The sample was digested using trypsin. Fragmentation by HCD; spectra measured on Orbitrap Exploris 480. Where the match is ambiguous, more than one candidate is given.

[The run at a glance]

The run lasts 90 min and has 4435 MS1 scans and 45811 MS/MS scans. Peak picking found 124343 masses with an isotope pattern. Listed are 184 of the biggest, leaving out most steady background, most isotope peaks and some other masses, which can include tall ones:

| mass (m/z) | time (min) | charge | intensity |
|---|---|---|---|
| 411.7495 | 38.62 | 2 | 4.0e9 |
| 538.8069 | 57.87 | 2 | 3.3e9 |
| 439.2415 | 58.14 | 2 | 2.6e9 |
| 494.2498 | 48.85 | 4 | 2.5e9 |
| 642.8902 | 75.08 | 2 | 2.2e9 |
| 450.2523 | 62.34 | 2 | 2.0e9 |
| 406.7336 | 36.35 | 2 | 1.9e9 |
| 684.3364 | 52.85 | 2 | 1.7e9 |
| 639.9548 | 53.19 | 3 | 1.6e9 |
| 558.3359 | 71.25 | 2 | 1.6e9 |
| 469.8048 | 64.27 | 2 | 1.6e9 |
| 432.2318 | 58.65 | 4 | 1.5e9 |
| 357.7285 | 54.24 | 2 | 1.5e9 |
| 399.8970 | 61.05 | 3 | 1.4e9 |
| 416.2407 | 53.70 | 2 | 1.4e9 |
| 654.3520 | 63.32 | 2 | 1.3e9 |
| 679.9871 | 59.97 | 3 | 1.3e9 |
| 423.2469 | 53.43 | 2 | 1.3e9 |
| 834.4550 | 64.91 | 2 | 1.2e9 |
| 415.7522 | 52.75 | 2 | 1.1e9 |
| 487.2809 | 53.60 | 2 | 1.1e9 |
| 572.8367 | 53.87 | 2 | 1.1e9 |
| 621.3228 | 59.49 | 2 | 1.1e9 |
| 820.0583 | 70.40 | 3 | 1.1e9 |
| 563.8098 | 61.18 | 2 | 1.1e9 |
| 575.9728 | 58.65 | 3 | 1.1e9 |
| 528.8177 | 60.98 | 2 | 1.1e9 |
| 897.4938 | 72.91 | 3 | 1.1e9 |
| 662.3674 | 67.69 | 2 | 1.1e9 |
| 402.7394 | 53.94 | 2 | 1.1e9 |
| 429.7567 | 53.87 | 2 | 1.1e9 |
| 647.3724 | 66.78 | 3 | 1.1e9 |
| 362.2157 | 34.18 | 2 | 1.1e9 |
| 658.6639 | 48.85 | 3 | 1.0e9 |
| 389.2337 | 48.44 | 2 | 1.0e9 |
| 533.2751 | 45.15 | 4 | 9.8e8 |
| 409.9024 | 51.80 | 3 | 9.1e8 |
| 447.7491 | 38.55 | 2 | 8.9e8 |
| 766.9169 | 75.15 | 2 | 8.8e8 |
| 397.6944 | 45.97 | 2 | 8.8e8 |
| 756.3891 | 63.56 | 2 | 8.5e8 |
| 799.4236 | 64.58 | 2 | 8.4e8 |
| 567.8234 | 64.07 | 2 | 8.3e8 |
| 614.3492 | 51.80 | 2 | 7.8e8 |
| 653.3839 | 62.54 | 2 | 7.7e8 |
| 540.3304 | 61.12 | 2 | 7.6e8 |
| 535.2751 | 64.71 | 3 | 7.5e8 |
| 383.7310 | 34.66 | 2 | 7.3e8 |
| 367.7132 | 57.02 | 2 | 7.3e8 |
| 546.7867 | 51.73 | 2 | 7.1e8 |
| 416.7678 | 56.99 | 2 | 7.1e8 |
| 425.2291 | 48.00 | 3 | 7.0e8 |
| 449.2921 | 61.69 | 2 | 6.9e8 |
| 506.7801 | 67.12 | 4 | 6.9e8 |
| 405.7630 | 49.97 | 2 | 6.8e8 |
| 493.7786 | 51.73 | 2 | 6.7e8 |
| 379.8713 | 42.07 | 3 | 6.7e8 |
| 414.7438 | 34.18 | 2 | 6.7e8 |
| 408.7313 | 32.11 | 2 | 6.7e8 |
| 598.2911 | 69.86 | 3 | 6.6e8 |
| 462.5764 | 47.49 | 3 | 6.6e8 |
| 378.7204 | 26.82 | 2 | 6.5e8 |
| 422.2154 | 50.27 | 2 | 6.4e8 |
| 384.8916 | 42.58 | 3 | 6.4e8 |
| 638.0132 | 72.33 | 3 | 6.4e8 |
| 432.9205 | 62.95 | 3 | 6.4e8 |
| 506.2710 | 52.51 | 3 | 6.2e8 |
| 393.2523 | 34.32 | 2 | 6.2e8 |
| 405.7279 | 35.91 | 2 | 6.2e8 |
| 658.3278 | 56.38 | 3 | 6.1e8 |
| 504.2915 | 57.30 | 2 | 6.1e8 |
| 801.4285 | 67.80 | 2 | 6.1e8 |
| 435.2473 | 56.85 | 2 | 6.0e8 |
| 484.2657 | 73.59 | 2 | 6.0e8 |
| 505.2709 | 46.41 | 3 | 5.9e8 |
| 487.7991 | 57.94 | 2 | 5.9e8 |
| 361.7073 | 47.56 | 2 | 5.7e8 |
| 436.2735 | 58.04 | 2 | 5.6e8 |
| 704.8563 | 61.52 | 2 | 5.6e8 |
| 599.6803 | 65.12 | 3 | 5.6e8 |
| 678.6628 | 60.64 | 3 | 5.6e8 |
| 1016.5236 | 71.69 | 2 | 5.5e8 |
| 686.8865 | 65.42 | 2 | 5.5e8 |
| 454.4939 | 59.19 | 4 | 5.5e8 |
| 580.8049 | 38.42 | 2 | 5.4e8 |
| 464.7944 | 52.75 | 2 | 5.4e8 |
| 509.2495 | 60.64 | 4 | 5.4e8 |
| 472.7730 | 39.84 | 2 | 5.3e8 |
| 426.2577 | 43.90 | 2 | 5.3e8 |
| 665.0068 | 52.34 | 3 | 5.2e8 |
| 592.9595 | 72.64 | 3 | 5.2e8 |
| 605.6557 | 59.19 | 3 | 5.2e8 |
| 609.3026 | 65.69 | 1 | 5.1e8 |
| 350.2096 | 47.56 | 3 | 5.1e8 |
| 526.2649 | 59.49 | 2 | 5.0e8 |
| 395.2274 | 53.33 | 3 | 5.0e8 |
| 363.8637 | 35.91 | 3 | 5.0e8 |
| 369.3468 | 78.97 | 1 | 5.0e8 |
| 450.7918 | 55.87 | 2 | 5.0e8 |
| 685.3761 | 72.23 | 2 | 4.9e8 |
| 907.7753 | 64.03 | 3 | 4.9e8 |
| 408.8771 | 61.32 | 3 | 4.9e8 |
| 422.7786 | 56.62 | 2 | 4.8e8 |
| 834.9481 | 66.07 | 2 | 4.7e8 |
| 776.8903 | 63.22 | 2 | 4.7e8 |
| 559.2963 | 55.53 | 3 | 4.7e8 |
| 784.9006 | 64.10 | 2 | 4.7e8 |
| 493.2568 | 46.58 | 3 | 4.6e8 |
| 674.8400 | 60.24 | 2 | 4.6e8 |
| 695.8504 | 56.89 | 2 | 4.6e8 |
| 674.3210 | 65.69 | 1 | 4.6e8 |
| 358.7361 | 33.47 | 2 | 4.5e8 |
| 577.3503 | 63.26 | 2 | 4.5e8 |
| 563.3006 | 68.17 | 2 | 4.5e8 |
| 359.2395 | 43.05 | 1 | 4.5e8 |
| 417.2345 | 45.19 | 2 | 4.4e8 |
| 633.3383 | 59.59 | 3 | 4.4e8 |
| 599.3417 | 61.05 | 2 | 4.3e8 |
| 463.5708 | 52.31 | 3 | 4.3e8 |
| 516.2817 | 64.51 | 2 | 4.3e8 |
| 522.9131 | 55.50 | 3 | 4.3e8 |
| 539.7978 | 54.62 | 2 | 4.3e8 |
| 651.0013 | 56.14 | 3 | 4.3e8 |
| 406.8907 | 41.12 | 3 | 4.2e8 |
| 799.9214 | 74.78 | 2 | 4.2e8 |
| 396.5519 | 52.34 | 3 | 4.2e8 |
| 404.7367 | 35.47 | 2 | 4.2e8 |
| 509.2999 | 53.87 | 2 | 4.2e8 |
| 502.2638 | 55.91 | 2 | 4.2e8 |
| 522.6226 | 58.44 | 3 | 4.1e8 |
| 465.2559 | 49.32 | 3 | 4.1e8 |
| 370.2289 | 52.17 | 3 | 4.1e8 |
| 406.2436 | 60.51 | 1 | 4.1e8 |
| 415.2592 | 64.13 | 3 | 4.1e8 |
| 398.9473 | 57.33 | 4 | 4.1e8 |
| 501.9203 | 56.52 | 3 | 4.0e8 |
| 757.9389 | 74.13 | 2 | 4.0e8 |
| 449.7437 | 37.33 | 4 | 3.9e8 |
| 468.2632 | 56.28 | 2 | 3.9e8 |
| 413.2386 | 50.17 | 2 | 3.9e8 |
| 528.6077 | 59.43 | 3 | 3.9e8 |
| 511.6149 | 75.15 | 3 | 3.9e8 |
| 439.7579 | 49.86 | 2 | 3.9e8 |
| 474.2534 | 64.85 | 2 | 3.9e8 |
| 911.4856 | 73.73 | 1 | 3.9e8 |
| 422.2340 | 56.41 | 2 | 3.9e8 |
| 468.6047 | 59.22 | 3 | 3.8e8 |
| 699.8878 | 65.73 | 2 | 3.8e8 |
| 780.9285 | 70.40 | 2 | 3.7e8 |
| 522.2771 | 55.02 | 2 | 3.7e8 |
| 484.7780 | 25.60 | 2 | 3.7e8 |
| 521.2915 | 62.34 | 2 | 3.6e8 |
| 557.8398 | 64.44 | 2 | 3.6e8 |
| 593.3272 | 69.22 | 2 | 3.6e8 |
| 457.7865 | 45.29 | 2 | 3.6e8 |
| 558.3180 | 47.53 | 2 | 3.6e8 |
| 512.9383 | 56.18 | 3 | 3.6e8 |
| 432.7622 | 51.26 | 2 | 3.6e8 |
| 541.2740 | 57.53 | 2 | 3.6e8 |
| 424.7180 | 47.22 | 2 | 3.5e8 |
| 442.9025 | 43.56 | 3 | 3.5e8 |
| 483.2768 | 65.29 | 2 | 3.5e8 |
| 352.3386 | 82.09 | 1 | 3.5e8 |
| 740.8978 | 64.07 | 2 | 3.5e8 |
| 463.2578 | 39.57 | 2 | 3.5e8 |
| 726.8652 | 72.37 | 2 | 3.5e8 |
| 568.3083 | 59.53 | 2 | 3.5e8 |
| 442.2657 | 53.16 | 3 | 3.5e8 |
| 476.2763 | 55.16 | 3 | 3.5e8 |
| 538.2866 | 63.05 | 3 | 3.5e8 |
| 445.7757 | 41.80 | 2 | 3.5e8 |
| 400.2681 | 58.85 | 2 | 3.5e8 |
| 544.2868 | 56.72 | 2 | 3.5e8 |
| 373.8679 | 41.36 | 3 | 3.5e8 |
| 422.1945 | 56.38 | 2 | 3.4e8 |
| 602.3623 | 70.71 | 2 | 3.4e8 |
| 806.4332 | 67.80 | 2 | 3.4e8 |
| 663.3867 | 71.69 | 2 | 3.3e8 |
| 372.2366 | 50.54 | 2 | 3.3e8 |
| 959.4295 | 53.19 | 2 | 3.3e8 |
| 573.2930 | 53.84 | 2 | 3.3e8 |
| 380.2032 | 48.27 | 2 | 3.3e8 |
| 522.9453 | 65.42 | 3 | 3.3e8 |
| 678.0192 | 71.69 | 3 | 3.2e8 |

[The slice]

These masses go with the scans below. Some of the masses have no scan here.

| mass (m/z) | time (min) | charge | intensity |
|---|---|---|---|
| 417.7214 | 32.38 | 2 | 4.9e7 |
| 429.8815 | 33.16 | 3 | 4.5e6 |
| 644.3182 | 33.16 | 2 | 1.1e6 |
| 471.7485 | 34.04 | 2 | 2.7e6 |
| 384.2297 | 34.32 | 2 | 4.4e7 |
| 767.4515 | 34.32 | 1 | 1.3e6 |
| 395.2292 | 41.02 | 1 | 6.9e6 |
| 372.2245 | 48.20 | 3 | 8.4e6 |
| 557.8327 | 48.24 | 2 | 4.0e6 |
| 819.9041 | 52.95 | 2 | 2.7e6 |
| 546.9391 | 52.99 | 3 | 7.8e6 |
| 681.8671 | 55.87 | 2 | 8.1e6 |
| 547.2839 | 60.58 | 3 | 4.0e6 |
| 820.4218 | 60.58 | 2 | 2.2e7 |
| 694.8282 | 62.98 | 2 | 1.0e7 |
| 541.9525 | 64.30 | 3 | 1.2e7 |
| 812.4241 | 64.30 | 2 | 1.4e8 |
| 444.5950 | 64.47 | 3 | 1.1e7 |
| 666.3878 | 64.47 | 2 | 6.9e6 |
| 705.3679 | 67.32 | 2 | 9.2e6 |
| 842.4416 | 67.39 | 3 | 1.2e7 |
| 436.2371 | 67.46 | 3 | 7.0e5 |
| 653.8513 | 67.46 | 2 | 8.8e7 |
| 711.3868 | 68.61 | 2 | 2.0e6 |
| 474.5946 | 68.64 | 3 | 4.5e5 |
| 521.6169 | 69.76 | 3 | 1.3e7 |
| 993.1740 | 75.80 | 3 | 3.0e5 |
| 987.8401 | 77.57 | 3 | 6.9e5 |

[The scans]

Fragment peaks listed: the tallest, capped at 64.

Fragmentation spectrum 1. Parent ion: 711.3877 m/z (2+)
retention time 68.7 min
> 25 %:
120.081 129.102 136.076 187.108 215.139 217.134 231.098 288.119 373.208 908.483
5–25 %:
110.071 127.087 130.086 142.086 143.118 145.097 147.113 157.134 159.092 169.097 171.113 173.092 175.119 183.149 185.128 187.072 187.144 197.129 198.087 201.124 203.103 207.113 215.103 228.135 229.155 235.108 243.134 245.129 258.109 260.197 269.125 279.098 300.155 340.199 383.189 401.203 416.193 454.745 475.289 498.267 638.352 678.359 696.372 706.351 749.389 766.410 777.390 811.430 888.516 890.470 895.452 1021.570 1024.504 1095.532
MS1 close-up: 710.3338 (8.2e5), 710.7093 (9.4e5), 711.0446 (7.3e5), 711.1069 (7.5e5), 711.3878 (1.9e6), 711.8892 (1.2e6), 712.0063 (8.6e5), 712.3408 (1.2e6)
What it could be: {"TEGILPALESAHAL": "highly likely, 85%", "TEGIIPALESAHAI": "less likely, 15%"}
Leucine and isoleucine cannot be told apart here.
Annotated peaks, assuming the first:
mz,ion
110.071,imm(H)
185.128,y2-H2O
203.103,a2
231.098,b2
288.119,b3
300.155,internal EGI
340.199,y3
373.208,a4
383.189,b4-H2O
401.203,b4
454.745,y9(2+)
498.267,y5
811.430,y8
890.470,y9-H2O
908.483,y9
1021.570,y10

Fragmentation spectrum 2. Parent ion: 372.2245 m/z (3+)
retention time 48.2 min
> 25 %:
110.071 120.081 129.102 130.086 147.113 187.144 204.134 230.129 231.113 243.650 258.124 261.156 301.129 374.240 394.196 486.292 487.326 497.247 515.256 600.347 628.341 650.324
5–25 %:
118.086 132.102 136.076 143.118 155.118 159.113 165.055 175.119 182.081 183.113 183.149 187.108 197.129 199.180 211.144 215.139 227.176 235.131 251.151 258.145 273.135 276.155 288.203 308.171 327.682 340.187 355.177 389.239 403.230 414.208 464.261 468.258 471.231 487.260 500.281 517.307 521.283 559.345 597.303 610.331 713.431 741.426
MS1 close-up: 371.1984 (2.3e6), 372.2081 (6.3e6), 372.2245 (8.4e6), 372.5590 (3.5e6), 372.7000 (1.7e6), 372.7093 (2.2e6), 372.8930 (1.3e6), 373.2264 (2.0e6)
What it could be: {"ERGATILLGGK": "almost certain, 99%"}
Annotated peaks:
mz,ion
129.102,y1-H2O
130.086,y1-NH3
147.113,y1
187.108,y2-NH3
204.134,y2
261.156,y3
374.240,y4
414.208,b4
487.260,a5
487.326,y5
497.247,b5-H2O
515.256,b5
600.347,a6
610.331,b6-H2O
628.341,b6
713.431,a7
741.426,b7

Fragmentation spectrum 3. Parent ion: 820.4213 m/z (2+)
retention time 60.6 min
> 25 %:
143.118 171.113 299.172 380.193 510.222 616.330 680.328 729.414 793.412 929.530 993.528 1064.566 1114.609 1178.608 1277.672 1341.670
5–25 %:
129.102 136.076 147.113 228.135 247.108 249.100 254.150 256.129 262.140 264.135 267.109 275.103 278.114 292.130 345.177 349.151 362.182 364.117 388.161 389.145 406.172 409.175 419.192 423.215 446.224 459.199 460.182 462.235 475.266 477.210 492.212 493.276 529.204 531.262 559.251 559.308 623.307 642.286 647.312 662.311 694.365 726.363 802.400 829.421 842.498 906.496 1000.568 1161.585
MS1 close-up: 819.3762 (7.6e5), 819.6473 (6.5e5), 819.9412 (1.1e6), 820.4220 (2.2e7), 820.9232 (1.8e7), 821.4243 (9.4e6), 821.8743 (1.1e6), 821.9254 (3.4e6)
What it could be: {"AVQYNASLIGLTM(ox)DK": "almost certain, 99%"}
Annotated peaks:
mz,ion
129.102,y1-H2O
136.076,imm(Y)
143.118,a2
147.113,y1
171.113,b2
228.135,internal VQ
262.140,y2
264.135,internal QY-CO
278.114,internal YN
292.130,internal QY
299.172,b3
345.177,y3-CH4SO
349.151,internal YNA
364.117,internal TM(ox)D
406.172,internal QYN
409.175,y3
446.224,y4-CH4SO
462.235,b4
477.210,internal QYNA
492.212,y4-H2O
510.222,y4
559.251,b5-NH3
559.308,y5-CH4SO
616.330,y6-CH4SO
623.307,y5
647.312,b6
662.311,y6-H2O
680.328,y6
726.363,y13-H2O(2+)
729.414,y7-CH4SO
793.412,y7
829.421,b8-H2O
842.498,y8-CH4SO
906.496,y8
929.530,y9-CH4SO
993.528,y9
1000.568,y10-CH4SO
1064.566,y10
1114.609,y11-CH4SO
1161.585,y11-NH3
1178.608,y11
1277.672,y12-CH4SO
1341.670,y12

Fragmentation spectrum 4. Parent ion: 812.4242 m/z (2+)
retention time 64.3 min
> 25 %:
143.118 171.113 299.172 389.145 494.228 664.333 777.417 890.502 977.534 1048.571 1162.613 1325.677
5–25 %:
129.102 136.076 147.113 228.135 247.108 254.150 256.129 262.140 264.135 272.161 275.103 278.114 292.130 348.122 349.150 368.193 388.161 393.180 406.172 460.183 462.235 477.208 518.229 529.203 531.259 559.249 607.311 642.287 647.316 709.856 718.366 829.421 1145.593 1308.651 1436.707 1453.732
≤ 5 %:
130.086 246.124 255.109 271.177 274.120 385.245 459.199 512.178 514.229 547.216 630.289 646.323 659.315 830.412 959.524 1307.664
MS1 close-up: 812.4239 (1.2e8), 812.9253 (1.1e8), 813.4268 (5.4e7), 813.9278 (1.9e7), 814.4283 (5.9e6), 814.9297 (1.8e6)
Relative to scan 3, this peptide measures about 15.99 Da lighter. Recurring here: that scan's b2, b3, b4, b6, y1 and y2. Shifted by that mass: scan 3's y3 to 393.180, y4 to 494.228, y5 to 607.311, y6 to 664.333, y7 to 777.417.
What it could be: {"AVQYNASLIGLTMDK": "almost certain, 99%"}
Annotated peaks:
mz,ion
129.102,y1-H2O
130.086,y1-NH3
136.076,imm(Y)
143.118,a2
147.113,y1
171.113,b2
228.135,internal VQ
254.150,internal ASL-H2O
262.140,y2
264.135,internal QY-CO
271.177,a3
272.161,internal ASL
278.114,internal YN
292.130,internal QY
299.172,b3
348.122,internal TMD
349.150,internal YNA
385.245,internal ASLI
393.180,y3
406.172,internal QYN
462.235,b4
477.208,internal QYNA
494.228,y4
559.249,b5-NH3
607.311,y5
630.289,b6-NH3
646.323,y6-H2O
647.316,b6
664.333,y6
718.366,y13-H2O(2+)
777.417,y7
829.421,b8-H2O
830.412,b8-NH3
890.502,y8
959.524,y9-H2O
977.534,y9
1048.571,y10
1145.593,y11-NH3
1162.613,y11
1307.664,y12-H2O
1308.651,y12-NH3
1325.677,y12
1436.707,y13-NH3
1453.732,y13

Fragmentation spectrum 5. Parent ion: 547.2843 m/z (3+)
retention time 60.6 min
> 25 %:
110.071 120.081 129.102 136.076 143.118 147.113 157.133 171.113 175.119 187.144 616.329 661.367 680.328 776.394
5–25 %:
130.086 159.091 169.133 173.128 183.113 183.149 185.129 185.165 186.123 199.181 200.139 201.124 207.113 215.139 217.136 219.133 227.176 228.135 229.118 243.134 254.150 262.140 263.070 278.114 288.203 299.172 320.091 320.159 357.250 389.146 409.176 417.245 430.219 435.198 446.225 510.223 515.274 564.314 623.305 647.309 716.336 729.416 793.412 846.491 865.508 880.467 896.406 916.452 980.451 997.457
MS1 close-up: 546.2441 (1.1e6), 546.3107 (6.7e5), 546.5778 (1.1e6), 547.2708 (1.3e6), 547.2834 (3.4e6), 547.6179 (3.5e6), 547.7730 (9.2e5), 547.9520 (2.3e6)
The same neutral mass as scan 3, in a different charge state and at about the same time. Recurring here: that scan's b6, y1, y2, y3, y4, y5, y6 and y7.
What it could be: {"AVQYNASLIGLTM(ox)DK": "almost certain, 99%"}
Annotated peaks:
mz,ion
129.102,y1-H2O
130.086,y1-NH3
136.076,imm(Y)
143.118,a2
147.113,y1
171.113,b2
262.140,y2
299.172,b3
409.176,y3
446.225,y4-CH4SO
510.223,y4
616.329,y6-CH4SO
623.305,y5
647.309,b6
680.328,y6
716.336,b7-H2O
729.416,y7-CH4SO
793.412,y7

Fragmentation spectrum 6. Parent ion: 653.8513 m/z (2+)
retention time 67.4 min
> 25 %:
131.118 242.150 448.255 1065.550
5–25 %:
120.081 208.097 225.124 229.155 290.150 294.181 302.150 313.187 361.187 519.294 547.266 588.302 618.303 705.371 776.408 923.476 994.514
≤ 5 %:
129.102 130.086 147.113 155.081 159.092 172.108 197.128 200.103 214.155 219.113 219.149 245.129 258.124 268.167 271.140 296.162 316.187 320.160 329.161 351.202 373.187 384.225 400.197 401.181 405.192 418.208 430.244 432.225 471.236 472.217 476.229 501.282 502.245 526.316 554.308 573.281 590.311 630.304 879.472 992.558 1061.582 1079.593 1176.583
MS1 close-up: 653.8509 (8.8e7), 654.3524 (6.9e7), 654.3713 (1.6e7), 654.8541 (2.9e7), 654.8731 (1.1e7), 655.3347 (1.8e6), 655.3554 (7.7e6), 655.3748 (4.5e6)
What it could be: {"LQAAFAWAPGFK": "almost certain, 99%"}
Annotated peaks:
mz,ion
120.081,imm(F)
129.102,y1-H2O
130.086,y1-NH3
147.113,y1
155.081,internal PG
159.092,imm(W)
172.108,internal QA-CO
200.103,internal QA
214.155,a2
219.113,internal AF
225.124,b2-NH3
242.150,b2
258.124,internal AW
271.140,internal QAA
290.150,internal AAF
294.181,y2
296.162,b3-NH3
302.150,internal PGF
313.187,b3
329.161,internal AWA
351.202,y3
361.187,internal AAFA
373.187,internal APGF
384.225,b4
405.192,internal FAW
418.208,internal QAAF
430.244,y4-H2O
448.255,y4
476.229,internal AFAW
519.294,y5
705.371,y6
776.408,y7
923.476,y8
994.514,y9
1065.550,y10
1176.583,y11-NH3

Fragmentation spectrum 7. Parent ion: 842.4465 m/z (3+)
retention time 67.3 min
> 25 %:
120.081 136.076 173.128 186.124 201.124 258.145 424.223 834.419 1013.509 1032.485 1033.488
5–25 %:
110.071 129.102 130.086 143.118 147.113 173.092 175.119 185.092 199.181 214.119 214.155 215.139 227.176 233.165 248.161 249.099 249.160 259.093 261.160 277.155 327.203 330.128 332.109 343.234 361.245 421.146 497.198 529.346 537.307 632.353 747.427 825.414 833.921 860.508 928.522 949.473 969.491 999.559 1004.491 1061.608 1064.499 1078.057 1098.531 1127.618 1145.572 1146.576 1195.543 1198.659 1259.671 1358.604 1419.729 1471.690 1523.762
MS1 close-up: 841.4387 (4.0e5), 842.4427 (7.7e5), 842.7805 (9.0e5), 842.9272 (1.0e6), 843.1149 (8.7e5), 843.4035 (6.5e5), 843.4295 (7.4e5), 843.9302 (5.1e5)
What it could be: {"SLGIPVAHLNPQSLESTYQTIEK": "highly likely, 90%"}
Annotated peaks:
mz,ion
110.071,imm(H)
129.102,y1-H2O
130.086,y1-NH3
136.076,imm(Y)
147.113,y1
173.128,a2
201.124,b2
258.145,b3
969.491,y8
1078.057,y19(2+)
1098.531,y9
1523.762,y13
Probable second peptide in the scan: FLYLIPNYQNPSGR, 2+, precursor 841.44. Ions: y1 175.119, b2 261.160, b3 424.223, b4 537.307, y9 1032.485, y10 1145.572

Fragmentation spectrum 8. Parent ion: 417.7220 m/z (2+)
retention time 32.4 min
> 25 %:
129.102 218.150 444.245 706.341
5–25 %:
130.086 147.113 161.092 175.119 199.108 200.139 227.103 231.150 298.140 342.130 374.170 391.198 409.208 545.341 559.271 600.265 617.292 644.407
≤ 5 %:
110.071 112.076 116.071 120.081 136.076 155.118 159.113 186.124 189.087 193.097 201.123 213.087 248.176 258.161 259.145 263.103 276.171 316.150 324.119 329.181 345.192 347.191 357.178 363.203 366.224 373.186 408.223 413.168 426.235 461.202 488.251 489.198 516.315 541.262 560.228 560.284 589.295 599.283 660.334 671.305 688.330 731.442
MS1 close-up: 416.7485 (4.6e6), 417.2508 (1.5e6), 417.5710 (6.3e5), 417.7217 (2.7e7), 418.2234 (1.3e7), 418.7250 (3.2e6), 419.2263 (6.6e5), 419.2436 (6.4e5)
What it could be: {"KFDPEAK": "almost certain, 99%"}
Annotated peaks:
mz,ion
120.081,imm(F)
129.102,y1-H2O
130.086,y1-NH3
147.113,y1
199.108,internal PE-CO
200.139,y2-H2O
201.123,y2-NH3
213.087,internal DP
218.150,y2
227.103,internal PE
248.176,a2
258.161,b2-H2O
259.145,b2-NH3
263.103,internal FD
276.171,b2
298.140,internal PEA
324.119,internal DPE-H2O
329.181,y3-H2O
342.130,internal DPE
347.191,y3
363.203,a3
373.186,b3-H2O
374.170,b3-NH3
391.198,b3
409.208,p-NH3(2+)
413.168,internal DPEA
426.235,y4-H2O
444.245,y4
488.251,b4
489.198,internal FDPE
541.262,y5-H2O
559.271,y5
589.295,a5
599.283,b5-H2O
600.265,b5-NH3
617.292,b5
660.334,a6
671.305,b6-NH3
688.330,b6
706.341,y6

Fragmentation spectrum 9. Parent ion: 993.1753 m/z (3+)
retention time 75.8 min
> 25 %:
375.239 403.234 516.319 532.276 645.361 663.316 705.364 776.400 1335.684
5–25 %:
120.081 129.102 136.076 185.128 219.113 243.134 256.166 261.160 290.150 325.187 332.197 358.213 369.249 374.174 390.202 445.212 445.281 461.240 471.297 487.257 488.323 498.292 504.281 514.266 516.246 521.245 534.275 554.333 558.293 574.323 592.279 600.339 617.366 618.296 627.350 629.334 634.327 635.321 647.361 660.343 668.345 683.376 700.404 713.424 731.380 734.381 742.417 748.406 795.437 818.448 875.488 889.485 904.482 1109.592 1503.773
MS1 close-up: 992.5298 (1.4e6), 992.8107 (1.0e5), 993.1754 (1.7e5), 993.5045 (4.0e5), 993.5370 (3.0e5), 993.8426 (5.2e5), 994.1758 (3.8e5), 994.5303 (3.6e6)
What it could be: {"LTQQPNIISFAGGM(ox)PAPESFPIEEFIK": "about even, 60%"}
Annotated peaks:
mz,ion
120.081,imm(F)
129.102,y1-H2O
325.187,b3-H2O
668.345,y11(2+)
795.437,b7
875.488,y7
1109.592,y9
1335.684,y11
1503.773,y13

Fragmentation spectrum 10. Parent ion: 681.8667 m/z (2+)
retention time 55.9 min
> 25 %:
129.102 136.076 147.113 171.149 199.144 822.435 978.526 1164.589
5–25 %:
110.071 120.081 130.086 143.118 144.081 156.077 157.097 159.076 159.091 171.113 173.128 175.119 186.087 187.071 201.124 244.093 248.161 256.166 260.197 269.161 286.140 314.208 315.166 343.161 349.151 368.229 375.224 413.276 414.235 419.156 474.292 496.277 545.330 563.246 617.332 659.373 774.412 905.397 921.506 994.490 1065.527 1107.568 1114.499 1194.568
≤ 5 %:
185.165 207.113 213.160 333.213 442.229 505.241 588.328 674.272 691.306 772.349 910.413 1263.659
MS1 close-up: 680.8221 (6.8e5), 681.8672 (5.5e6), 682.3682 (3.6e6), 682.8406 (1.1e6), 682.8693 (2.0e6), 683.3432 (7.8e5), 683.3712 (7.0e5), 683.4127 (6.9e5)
What it could be: {"VVGEGVYNAVDIK": "almost certain, 99%"}
Annotated peaks:
mz,ion
129.102,y1-H2O
130.086,y1-NH3
136.076,imm(Y)
147.113,y1
157.097,internal VG
159.076,internal GE-CO
171.149,a2
186.087,internal NA
187.071,internal GE
199.144,b2
244.093,internal GEG
256.166,b3
260.197,y2
286.140,internal VGE
343.161,internal VGEG
349.151,internal YNA
375.224,y3
414.235,a5
442.229,b5
474.292,y4
545.330,y5
659.373,y6
822.435,y7
921.506,y8
978.526,y9
1107.568,y10
1164.589,y11
1263.659,y12
Probable second peptide in the scan: AVEAGYWHLYR, 2+, precursor 682.84. Ions: b2 171.113, y1 175.119, y4 588.328, y7 994.490, y8 1065.527, y9 1194.568

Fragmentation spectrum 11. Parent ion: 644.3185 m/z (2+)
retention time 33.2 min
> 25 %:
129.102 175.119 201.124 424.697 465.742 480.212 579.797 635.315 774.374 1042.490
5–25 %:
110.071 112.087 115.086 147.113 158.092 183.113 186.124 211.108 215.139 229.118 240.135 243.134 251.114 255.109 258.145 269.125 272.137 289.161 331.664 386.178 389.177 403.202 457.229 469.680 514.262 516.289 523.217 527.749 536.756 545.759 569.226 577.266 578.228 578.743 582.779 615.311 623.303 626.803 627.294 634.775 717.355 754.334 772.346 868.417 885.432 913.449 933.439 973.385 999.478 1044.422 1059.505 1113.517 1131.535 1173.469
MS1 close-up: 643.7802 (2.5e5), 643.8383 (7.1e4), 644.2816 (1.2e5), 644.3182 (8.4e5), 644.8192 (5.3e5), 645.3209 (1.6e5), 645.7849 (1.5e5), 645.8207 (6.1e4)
What it could be: {"EVEREELNNR": "almost certain, 99%"}
Annotated peaks:
mz,ion
112.087,imm(R-NH3)
158.092,y1-NH3
175.119,y1
201.124,a2
211.108,b2-H2O
215.139,internal EL-CO
229.118,b2
243.134,internal EL
272.137,y2-NH3
289.161,y2
386.178,y3-NH3
403.202,y3
457.229,y7-NH3(2+)
465.742,y7(2+)
514.262,b4
516.289,y4
579.797,y9(2+)
635.315,p-H2O(2+)
754.334,b6-H2O
772.346,b6
774.374,y6
885.432,b7
913.449,y7-NH3
999.478,b8
1042.490,y8-NH3
1113.517,b9

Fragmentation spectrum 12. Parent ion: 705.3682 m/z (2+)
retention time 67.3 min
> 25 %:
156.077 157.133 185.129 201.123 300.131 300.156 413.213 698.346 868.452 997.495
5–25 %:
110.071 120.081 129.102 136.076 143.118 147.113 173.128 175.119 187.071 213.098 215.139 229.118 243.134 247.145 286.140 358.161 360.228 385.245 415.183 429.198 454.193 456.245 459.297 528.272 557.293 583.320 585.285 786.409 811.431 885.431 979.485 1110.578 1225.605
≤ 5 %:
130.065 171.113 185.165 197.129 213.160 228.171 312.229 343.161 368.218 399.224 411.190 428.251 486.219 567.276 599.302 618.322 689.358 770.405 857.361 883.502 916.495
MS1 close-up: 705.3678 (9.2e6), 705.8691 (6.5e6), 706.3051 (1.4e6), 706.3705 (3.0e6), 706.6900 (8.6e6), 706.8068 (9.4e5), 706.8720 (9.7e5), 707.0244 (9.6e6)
What it could be: {"LADIEGIDGIISGH": "almost certain, 99%"}
Annotated peaks:
mz,ion
110.071,imm(H)
143.118,internal GI-CO
156.077,y1
157.133,a2
171.113,internal GI
173.128,internal IS-CO
185.129,b2
187.071,internal AD
201.123,internal IS
213.098,y2
215.139,internal IE-CO
229.118,internal DI
243.134,internal IE
286.140,internal GID
300.131,y3
300.156,b3
343.161,internal GIDG
358.161,internal DIE
399.224,internal IDGI
413.213,y4
415.183,internal DIEG
429.198,internal ADIE
583.320,y6
599.302,b6
698.346,y7
811.431,y8
868.452,y9
979.485,y10-H2O
997.495,y10
1110.578,y11
1225.605,y12

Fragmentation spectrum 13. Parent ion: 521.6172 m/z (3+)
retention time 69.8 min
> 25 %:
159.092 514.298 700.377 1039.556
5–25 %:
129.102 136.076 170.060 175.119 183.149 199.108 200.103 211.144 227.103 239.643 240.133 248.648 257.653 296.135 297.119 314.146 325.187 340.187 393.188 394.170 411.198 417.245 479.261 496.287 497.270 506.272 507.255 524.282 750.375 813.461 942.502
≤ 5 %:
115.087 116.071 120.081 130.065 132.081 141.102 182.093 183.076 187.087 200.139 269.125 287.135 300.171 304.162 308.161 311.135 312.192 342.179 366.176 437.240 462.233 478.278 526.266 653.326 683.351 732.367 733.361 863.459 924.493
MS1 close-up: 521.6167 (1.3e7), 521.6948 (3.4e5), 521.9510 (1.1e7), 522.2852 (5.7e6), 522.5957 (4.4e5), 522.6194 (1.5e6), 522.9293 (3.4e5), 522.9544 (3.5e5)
What it could be: no peptide assigned

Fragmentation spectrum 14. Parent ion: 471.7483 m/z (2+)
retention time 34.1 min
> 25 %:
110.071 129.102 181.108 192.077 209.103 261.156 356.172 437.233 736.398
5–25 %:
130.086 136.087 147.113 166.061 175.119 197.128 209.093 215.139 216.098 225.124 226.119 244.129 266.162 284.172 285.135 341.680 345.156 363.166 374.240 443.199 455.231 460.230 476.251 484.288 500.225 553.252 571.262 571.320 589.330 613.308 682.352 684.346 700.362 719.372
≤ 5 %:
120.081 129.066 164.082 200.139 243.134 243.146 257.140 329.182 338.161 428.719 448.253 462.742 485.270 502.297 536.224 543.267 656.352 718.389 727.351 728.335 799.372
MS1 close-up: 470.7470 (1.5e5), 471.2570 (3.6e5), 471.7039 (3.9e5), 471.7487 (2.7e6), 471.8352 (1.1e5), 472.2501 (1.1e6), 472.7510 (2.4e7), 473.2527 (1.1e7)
What it could be: {"ELESSIHK": "highly likely, 90%"}
Annotated peaks:
mz,ion
110.071,imm(H)
129.102,y1-H2O
130.086,y1-NH3
147.113,y1
215.139,a2
225.124,b2-H2O
243.134,b2
266.162,y2-H2O
284.172,y2
341.680,y6-H2O(2+)
462.742,p-H2O(2+)
484.288,y4
571.320,y5
682.352,y6-H2O
700.362,y6

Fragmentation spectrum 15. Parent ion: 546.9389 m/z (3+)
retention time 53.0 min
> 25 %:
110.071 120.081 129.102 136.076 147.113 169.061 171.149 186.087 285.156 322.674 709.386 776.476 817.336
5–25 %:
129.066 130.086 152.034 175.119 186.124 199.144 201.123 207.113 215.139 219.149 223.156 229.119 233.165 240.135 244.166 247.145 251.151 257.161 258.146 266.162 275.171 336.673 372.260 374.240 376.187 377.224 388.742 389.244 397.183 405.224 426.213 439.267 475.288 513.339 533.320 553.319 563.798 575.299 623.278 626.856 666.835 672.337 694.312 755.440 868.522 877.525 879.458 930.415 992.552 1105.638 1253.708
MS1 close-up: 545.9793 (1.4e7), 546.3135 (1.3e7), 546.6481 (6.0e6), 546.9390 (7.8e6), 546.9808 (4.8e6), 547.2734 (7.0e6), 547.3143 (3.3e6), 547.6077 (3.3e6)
What it could be: {"KWEEEDIYATVQK": "almost certain, 99%"}
Annotated peaks:
mz,ion
129.102,y1-H2O
130.086,y1-NH3
136.076,imm(Y)
147.113,y1
257.161,y2-H2O
258.146,y2-NH3
275.171,y2
374.240,y3
426.213,b3-H2O
475.288,y4
709.386,y6
817.336,b6
930.415,b7

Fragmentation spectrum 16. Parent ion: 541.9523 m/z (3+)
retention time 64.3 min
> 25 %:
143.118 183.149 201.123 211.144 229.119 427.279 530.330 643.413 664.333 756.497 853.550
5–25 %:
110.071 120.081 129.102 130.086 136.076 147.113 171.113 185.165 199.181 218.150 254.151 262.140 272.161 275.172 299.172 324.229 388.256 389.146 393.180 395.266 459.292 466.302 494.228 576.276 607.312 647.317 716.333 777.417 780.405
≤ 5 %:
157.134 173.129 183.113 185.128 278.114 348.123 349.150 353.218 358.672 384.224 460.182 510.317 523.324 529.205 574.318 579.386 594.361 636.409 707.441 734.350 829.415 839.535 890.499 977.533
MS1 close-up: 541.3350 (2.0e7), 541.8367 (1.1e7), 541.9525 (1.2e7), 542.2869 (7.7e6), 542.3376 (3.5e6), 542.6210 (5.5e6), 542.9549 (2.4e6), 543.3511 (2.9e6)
The same neutral mass as scan 4, at another charge and at about the same time. Recurring here: scan 4's y2, y3, y4, y5, y6, y7, y8 and y9.
What it could be: {"AVQYNASLIGLTMDK": "almost certain, 99%"}
Annotated peaks:
mz,ion
129.102,y1-H2O
130.086,y1-NH3
136.076,imm(Y)
143.118,a2
147.113,y1
171.113,b2
254.151,internal ASL-H2O
262.140,y2
272.161,internal ASL
299.172,b3
348.123,internal TMD
349.150,internal YNA
393.180,y3
494.228,y4
576.276,b5
607.312,y5
647.317,b6
664.333,y6
716.333,b7-H2O
734.350,b7
777.417,y7
829.415,b8-H2O
890.499,y8
977.533,y9

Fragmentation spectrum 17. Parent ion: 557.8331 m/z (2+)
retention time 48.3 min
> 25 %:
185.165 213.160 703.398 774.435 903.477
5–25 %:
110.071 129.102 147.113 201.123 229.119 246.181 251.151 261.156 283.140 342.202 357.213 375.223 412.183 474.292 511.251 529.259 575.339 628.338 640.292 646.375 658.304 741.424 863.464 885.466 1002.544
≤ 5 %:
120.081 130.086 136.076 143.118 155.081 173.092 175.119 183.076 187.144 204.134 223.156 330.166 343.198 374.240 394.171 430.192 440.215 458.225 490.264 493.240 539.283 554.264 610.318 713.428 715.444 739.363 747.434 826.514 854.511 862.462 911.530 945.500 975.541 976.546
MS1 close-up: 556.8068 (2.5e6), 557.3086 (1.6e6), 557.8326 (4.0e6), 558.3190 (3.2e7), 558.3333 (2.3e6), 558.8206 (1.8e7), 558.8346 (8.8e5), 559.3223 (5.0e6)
The same neutral mass as scan 2, at another charge and at about the same time. The peaks in common include that scan's b6, b7, y1, y2, y3 and y4.
What it could be: {"ERGATILLGGK": "highly likely, 90%"}
Annotated peaks:
mz,ion
129.102,y1-H2O
130.086,y1-NH3
147.113,y1
204.134,y2
261.156,y3
357.213,y4-NH3
374.240,y4
628.338,b6
713.428,a7
741.424,b7
826.514,a8
854.511,b8
911.530,b9
Probable second peptide in the scan: LVEAGATVEVK, 2+, precursor 558.32. Ions: b2 213.160, y2 246.181, b3 342.202, y3 375.223, y4 474.292, y5 575.339, y6 646.375, y7 703.398, y8 774.435, y9 903.477, y10 1002.544

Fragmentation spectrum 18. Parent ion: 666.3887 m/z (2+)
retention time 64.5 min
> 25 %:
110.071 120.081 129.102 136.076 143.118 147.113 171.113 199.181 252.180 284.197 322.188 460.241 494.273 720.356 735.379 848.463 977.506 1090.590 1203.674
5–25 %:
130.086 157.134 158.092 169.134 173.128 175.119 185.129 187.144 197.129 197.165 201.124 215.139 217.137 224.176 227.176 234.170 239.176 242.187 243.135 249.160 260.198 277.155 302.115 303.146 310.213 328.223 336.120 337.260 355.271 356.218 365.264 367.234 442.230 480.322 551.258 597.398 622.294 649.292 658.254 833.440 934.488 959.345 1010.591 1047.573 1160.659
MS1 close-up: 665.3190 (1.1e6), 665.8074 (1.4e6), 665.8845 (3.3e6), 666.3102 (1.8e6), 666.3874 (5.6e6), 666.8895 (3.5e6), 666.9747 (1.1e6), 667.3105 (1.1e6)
What it could be: {"KLLELIANDFR": "almost certain, 99%"}
Annotated peaks:
mz,ion
120.081,imm(F)
158.092,y1-NH3
175.119,y1
224.176,b2-H2O
242.187,b2
322.188,y2
337.260,b3-H2O
355.271,b3
356.218,internal LLE
551.258,y4
597.398,b5
622.294,y5
735.379,y6
848.463,y7
977.506,y8
1010.591,b9
1090.590,y9
1203.674,y10

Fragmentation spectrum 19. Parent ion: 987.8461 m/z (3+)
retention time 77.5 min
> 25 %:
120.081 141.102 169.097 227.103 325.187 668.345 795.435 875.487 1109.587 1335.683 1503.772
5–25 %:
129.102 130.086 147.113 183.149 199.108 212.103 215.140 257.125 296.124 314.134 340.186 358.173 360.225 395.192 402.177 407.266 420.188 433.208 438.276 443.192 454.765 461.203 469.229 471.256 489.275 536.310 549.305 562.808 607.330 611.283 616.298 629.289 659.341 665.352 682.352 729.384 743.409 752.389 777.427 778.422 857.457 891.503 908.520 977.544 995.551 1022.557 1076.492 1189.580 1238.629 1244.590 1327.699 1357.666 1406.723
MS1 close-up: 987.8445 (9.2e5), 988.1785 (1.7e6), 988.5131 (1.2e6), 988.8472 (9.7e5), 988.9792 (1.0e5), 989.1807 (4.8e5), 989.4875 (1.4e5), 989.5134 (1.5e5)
What it could be: {"LTQQPNIISFAGGMPAPESFPIEEFIK": "highly likely, 90%"}
Annotated peaks:
mz,ion
120.081,imm(F)
129.102,y1-H2O
130.086,y1-NH3
141.102,internal PA-CO
147.113,y1
169.097,internal PA
199.108,internal PE-CO
212.103,internal PN
215.140,b2
227.103,internal PE
257.125,internal QQ
296.124,internal PES-H2O
314.134,internal PES
325.187,b3-H2O
340.186,internal PIE
358.173,internal TQQ
395.192,internal PAPE
407.266,y3
461.203,internal PESF
469.229,internal PIEE
471.256,b4
536.310,y4
616.298,internal PIEEF
629.289,internal PAPESF
659.341,y11-H2O(2+)
665.352,y5
668.345,y11(2+)
682.352,b6
729.384,internal PIEEFI
752.389,y13(2+)
777.427,b7-H2O
795.435,b7
875.487,y7
908.520,b8
977.544,b9-H2O
995.551,b9
1022.557,y8
1109.587,y9
1238.629,y10
1327.699,b13
1335.683,y11
1406.723,y12
1503.772,y13

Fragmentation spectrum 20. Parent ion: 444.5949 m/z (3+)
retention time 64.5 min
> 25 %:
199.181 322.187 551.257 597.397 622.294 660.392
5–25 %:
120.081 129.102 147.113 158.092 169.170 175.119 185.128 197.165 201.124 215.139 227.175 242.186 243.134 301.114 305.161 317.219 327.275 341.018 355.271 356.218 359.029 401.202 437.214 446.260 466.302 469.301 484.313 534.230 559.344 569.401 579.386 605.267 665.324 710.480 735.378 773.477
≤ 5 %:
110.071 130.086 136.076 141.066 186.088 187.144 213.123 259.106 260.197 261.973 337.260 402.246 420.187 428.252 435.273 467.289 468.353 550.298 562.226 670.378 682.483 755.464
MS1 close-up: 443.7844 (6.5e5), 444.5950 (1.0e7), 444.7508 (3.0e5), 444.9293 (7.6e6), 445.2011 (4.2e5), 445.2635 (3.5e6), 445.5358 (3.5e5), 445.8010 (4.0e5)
Same neutral mass as scan 18, in a different charge state and at about the same time. Shared peaks include that scan's b2, b3, b5, y1, y2, y4, y5 and y6.
What it could be: {"KLLELIANDFR": "almost certain, 99%"}
Annotated peaks:
mz,ion
120.081,imm(F)
158.092,y1-NH3
175.119,y1
185.128,internal IA
186.088,internal AN
199.181,internal LL-CO
215.139,internal LE-CO
227.175,internal LL
242.186,b2
243.134,internal LE
301.114,internal AND
305.161,y2-NH3
322.187,y2
327.275,a3
337.260,b3-H2O
355.271,b3
356.218,internal LLE
420.187,y3-NH3
437.214,y3
466.302,b4-H2O
467.289,b4-NH3
469.301,internal LLEL
484.313,b4
534.230,y4-NH3
551.257,y4
569.401,a5
579.386,b5-H2O
597.397,b5
605.267,y5-NH3
622.294,y5
682.483,a6
710.480,b6
735.378,y6

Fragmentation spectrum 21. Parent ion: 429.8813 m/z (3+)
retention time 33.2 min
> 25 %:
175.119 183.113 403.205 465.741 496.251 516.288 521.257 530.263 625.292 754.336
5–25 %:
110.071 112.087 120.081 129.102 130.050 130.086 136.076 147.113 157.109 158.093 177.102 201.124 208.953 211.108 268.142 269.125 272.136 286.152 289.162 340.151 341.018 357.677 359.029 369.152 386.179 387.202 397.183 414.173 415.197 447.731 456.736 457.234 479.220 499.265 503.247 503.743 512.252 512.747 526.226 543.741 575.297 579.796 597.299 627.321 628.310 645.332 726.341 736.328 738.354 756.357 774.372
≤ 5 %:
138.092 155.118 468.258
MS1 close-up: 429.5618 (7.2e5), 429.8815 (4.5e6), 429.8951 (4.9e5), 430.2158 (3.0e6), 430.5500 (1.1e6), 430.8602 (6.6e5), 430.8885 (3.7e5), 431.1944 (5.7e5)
The same neutral mass as scan 11, in a different charge state and at about the same time. Shared peaks include scan 11's y1, y2, y3, y4, y6, y7(2+) and y9(2+).
What it could be: {"EVEREELNNR": "almost certain, 99%"}
Annotated peaks:
mz,ion
112.087,imm(R-NH3)
157.109,y1-H2O
158.093,y1-NH3
175.119,y1
201.124,a2
211.108,b2-H2O
268.142,internal ER-H2O
272.136,y2-NH3
286.152,internal ER
289.162,y2
340.151,b3-H2O
386.179,y3-NH3
397.183,internal ERE-H2O
403.205,y3
415.197,internal ERE
456.736,y7-H2O(2+)
465.741,y7(2+)
496.251,b4-H2O
499.265,y4-NH3
516.288,y4
521.257,y8-H2O(2+)
530.263,y8(2+)
579.796,y9(2+)
625.292,b5-H2O
627.321,y5-H2O
628.310,y5-NH3
645.332,y5
754.336,b6-H2O
756.357,y6-H2O
774.372,y6

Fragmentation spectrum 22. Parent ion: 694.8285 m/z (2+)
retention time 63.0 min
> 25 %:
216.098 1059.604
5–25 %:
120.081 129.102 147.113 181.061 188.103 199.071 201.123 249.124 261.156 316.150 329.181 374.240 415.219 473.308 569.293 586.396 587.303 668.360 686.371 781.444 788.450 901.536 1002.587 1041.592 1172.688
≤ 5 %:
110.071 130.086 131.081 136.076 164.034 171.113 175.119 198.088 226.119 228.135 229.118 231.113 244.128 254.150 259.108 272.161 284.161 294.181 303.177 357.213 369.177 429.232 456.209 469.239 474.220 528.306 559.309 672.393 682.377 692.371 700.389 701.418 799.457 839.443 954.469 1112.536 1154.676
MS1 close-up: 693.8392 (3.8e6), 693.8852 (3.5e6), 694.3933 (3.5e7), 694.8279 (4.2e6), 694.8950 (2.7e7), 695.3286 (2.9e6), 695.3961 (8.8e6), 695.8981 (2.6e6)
What it could be: {"EFGTDFNNGIFK": "highly likely, 90%"}
Annotated peaks:
mz,ion
120.081,imm(F)
129.102,y1-H2O
130.086,y1-NH3
147.113,y1
249.124,a2
259.108,b2-H2O
294.181,y2
692.371,y6
839.443,y7
954.469,y8
1112.536,y10

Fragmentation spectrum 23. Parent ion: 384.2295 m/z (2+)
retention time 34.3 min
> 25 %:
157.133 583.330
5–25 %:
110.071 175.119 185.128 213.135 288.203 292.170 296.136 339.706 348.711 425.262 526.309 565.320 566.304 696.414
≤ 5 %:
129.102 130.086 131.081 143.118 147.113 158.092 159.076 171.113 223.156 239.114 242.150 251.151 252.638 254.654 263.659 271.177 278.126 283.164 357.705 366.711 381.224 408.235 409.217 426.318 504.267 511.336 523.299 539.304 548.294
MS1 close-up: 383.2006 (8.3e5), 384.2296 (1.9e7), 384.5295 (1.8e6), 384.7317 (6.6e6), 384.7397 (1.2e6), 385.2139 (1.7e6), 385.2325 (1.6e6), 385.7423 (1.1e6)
What it could be: {"ALGTHIR": "almost certain, 98%"}
Annotated peaks:
mz,ion
110.071,imm(H)
131.081,internal GT-CO
143.118,internal LG-CO
157.133,a2
158.092,y1-NH3
159.076,internal GT
171.113,internal LG
175.119,y1
185.128,b2
223.156,internal HI-CO
239.114,internal TH
242.150,b3
251.151,internal HI
254.654,y4-H2O(2+)
263.659,y4(2+)
271.177,y2-NH3
278.126,internal GTH-H2O
283.164,y5-H2O(2+)
288.203,y2
292.170,y5(2+)
296.136,internal GTH
339.706,y6-H2O(2+)
348.711,y6(2+)
408.235,y3-NH3
409.217,internal LGTH
425.262,y3
526.309,y4
565.320,y5-H2O
566.304,y5-NH3
583.330,y5
696.414,y6

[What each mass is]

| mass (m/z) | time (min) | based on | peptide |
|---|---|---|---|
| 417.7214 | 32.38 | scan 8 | KFDPEAK |
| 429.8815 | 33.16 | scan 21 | EVEREELNNR |
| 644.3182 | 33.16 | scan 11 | EVEREELNNR |
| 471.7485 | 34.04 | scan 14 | ELESSIHK |
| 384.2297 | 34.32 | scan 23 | ALGTHIR |
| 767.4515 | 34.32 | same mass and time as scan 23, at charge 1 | ALGTHIR |
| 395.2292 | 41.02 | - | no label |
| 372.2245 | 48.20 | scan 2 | ERGATILLGGK |
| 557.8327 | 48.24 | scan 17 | ERGATILLGGK |
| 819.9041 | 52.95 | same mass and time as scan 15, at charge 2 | KWEEEDIYATVQK |
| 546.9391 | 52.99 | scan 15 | KWEEEDIYATVQK |
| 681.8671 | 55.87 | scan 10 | VVGEGVYNAVDIK |
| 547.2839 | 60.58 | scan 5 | AVQYNASLIGLTM(ox)DK |
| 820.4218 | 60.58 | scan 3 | AVQYNASLIGLTM(ox)DK |
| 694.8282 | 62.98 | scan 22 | EFGTDFNNGIFK |
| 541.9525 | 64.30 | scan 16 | AVQYNASLIGLTMDK |
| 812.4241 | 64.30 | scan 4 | AVQYNASLIGLTMDK |
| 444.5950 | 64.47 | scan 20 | KLLELIANDFR |
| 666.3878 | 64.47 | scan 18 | KLLELIANDFR |
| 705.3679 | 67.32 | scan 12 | LADIEGIDGIISGH |
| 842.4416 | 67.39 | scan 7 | SLGIPVAHLNPQSLESTYQTIEK |
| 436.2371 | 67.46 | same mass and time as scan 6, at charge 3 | LQAAFAWAPGFK |
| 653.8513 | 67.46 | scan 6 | LQAAFAWAPGFK |
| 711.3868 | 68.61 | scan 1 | TEGILPALESAHAL |
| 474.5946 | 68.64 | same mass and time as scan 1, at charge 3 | TEGILPALESAHAL |
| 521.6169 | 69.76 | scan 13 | no label |
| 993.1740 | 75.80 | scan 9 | LTQQPNIISFAGGM(ox)PAPESFPIEEFIK (uncertain) |
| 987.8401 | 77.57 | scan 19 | LTQQPNIISFAGGMPAPESFPIEEFIK |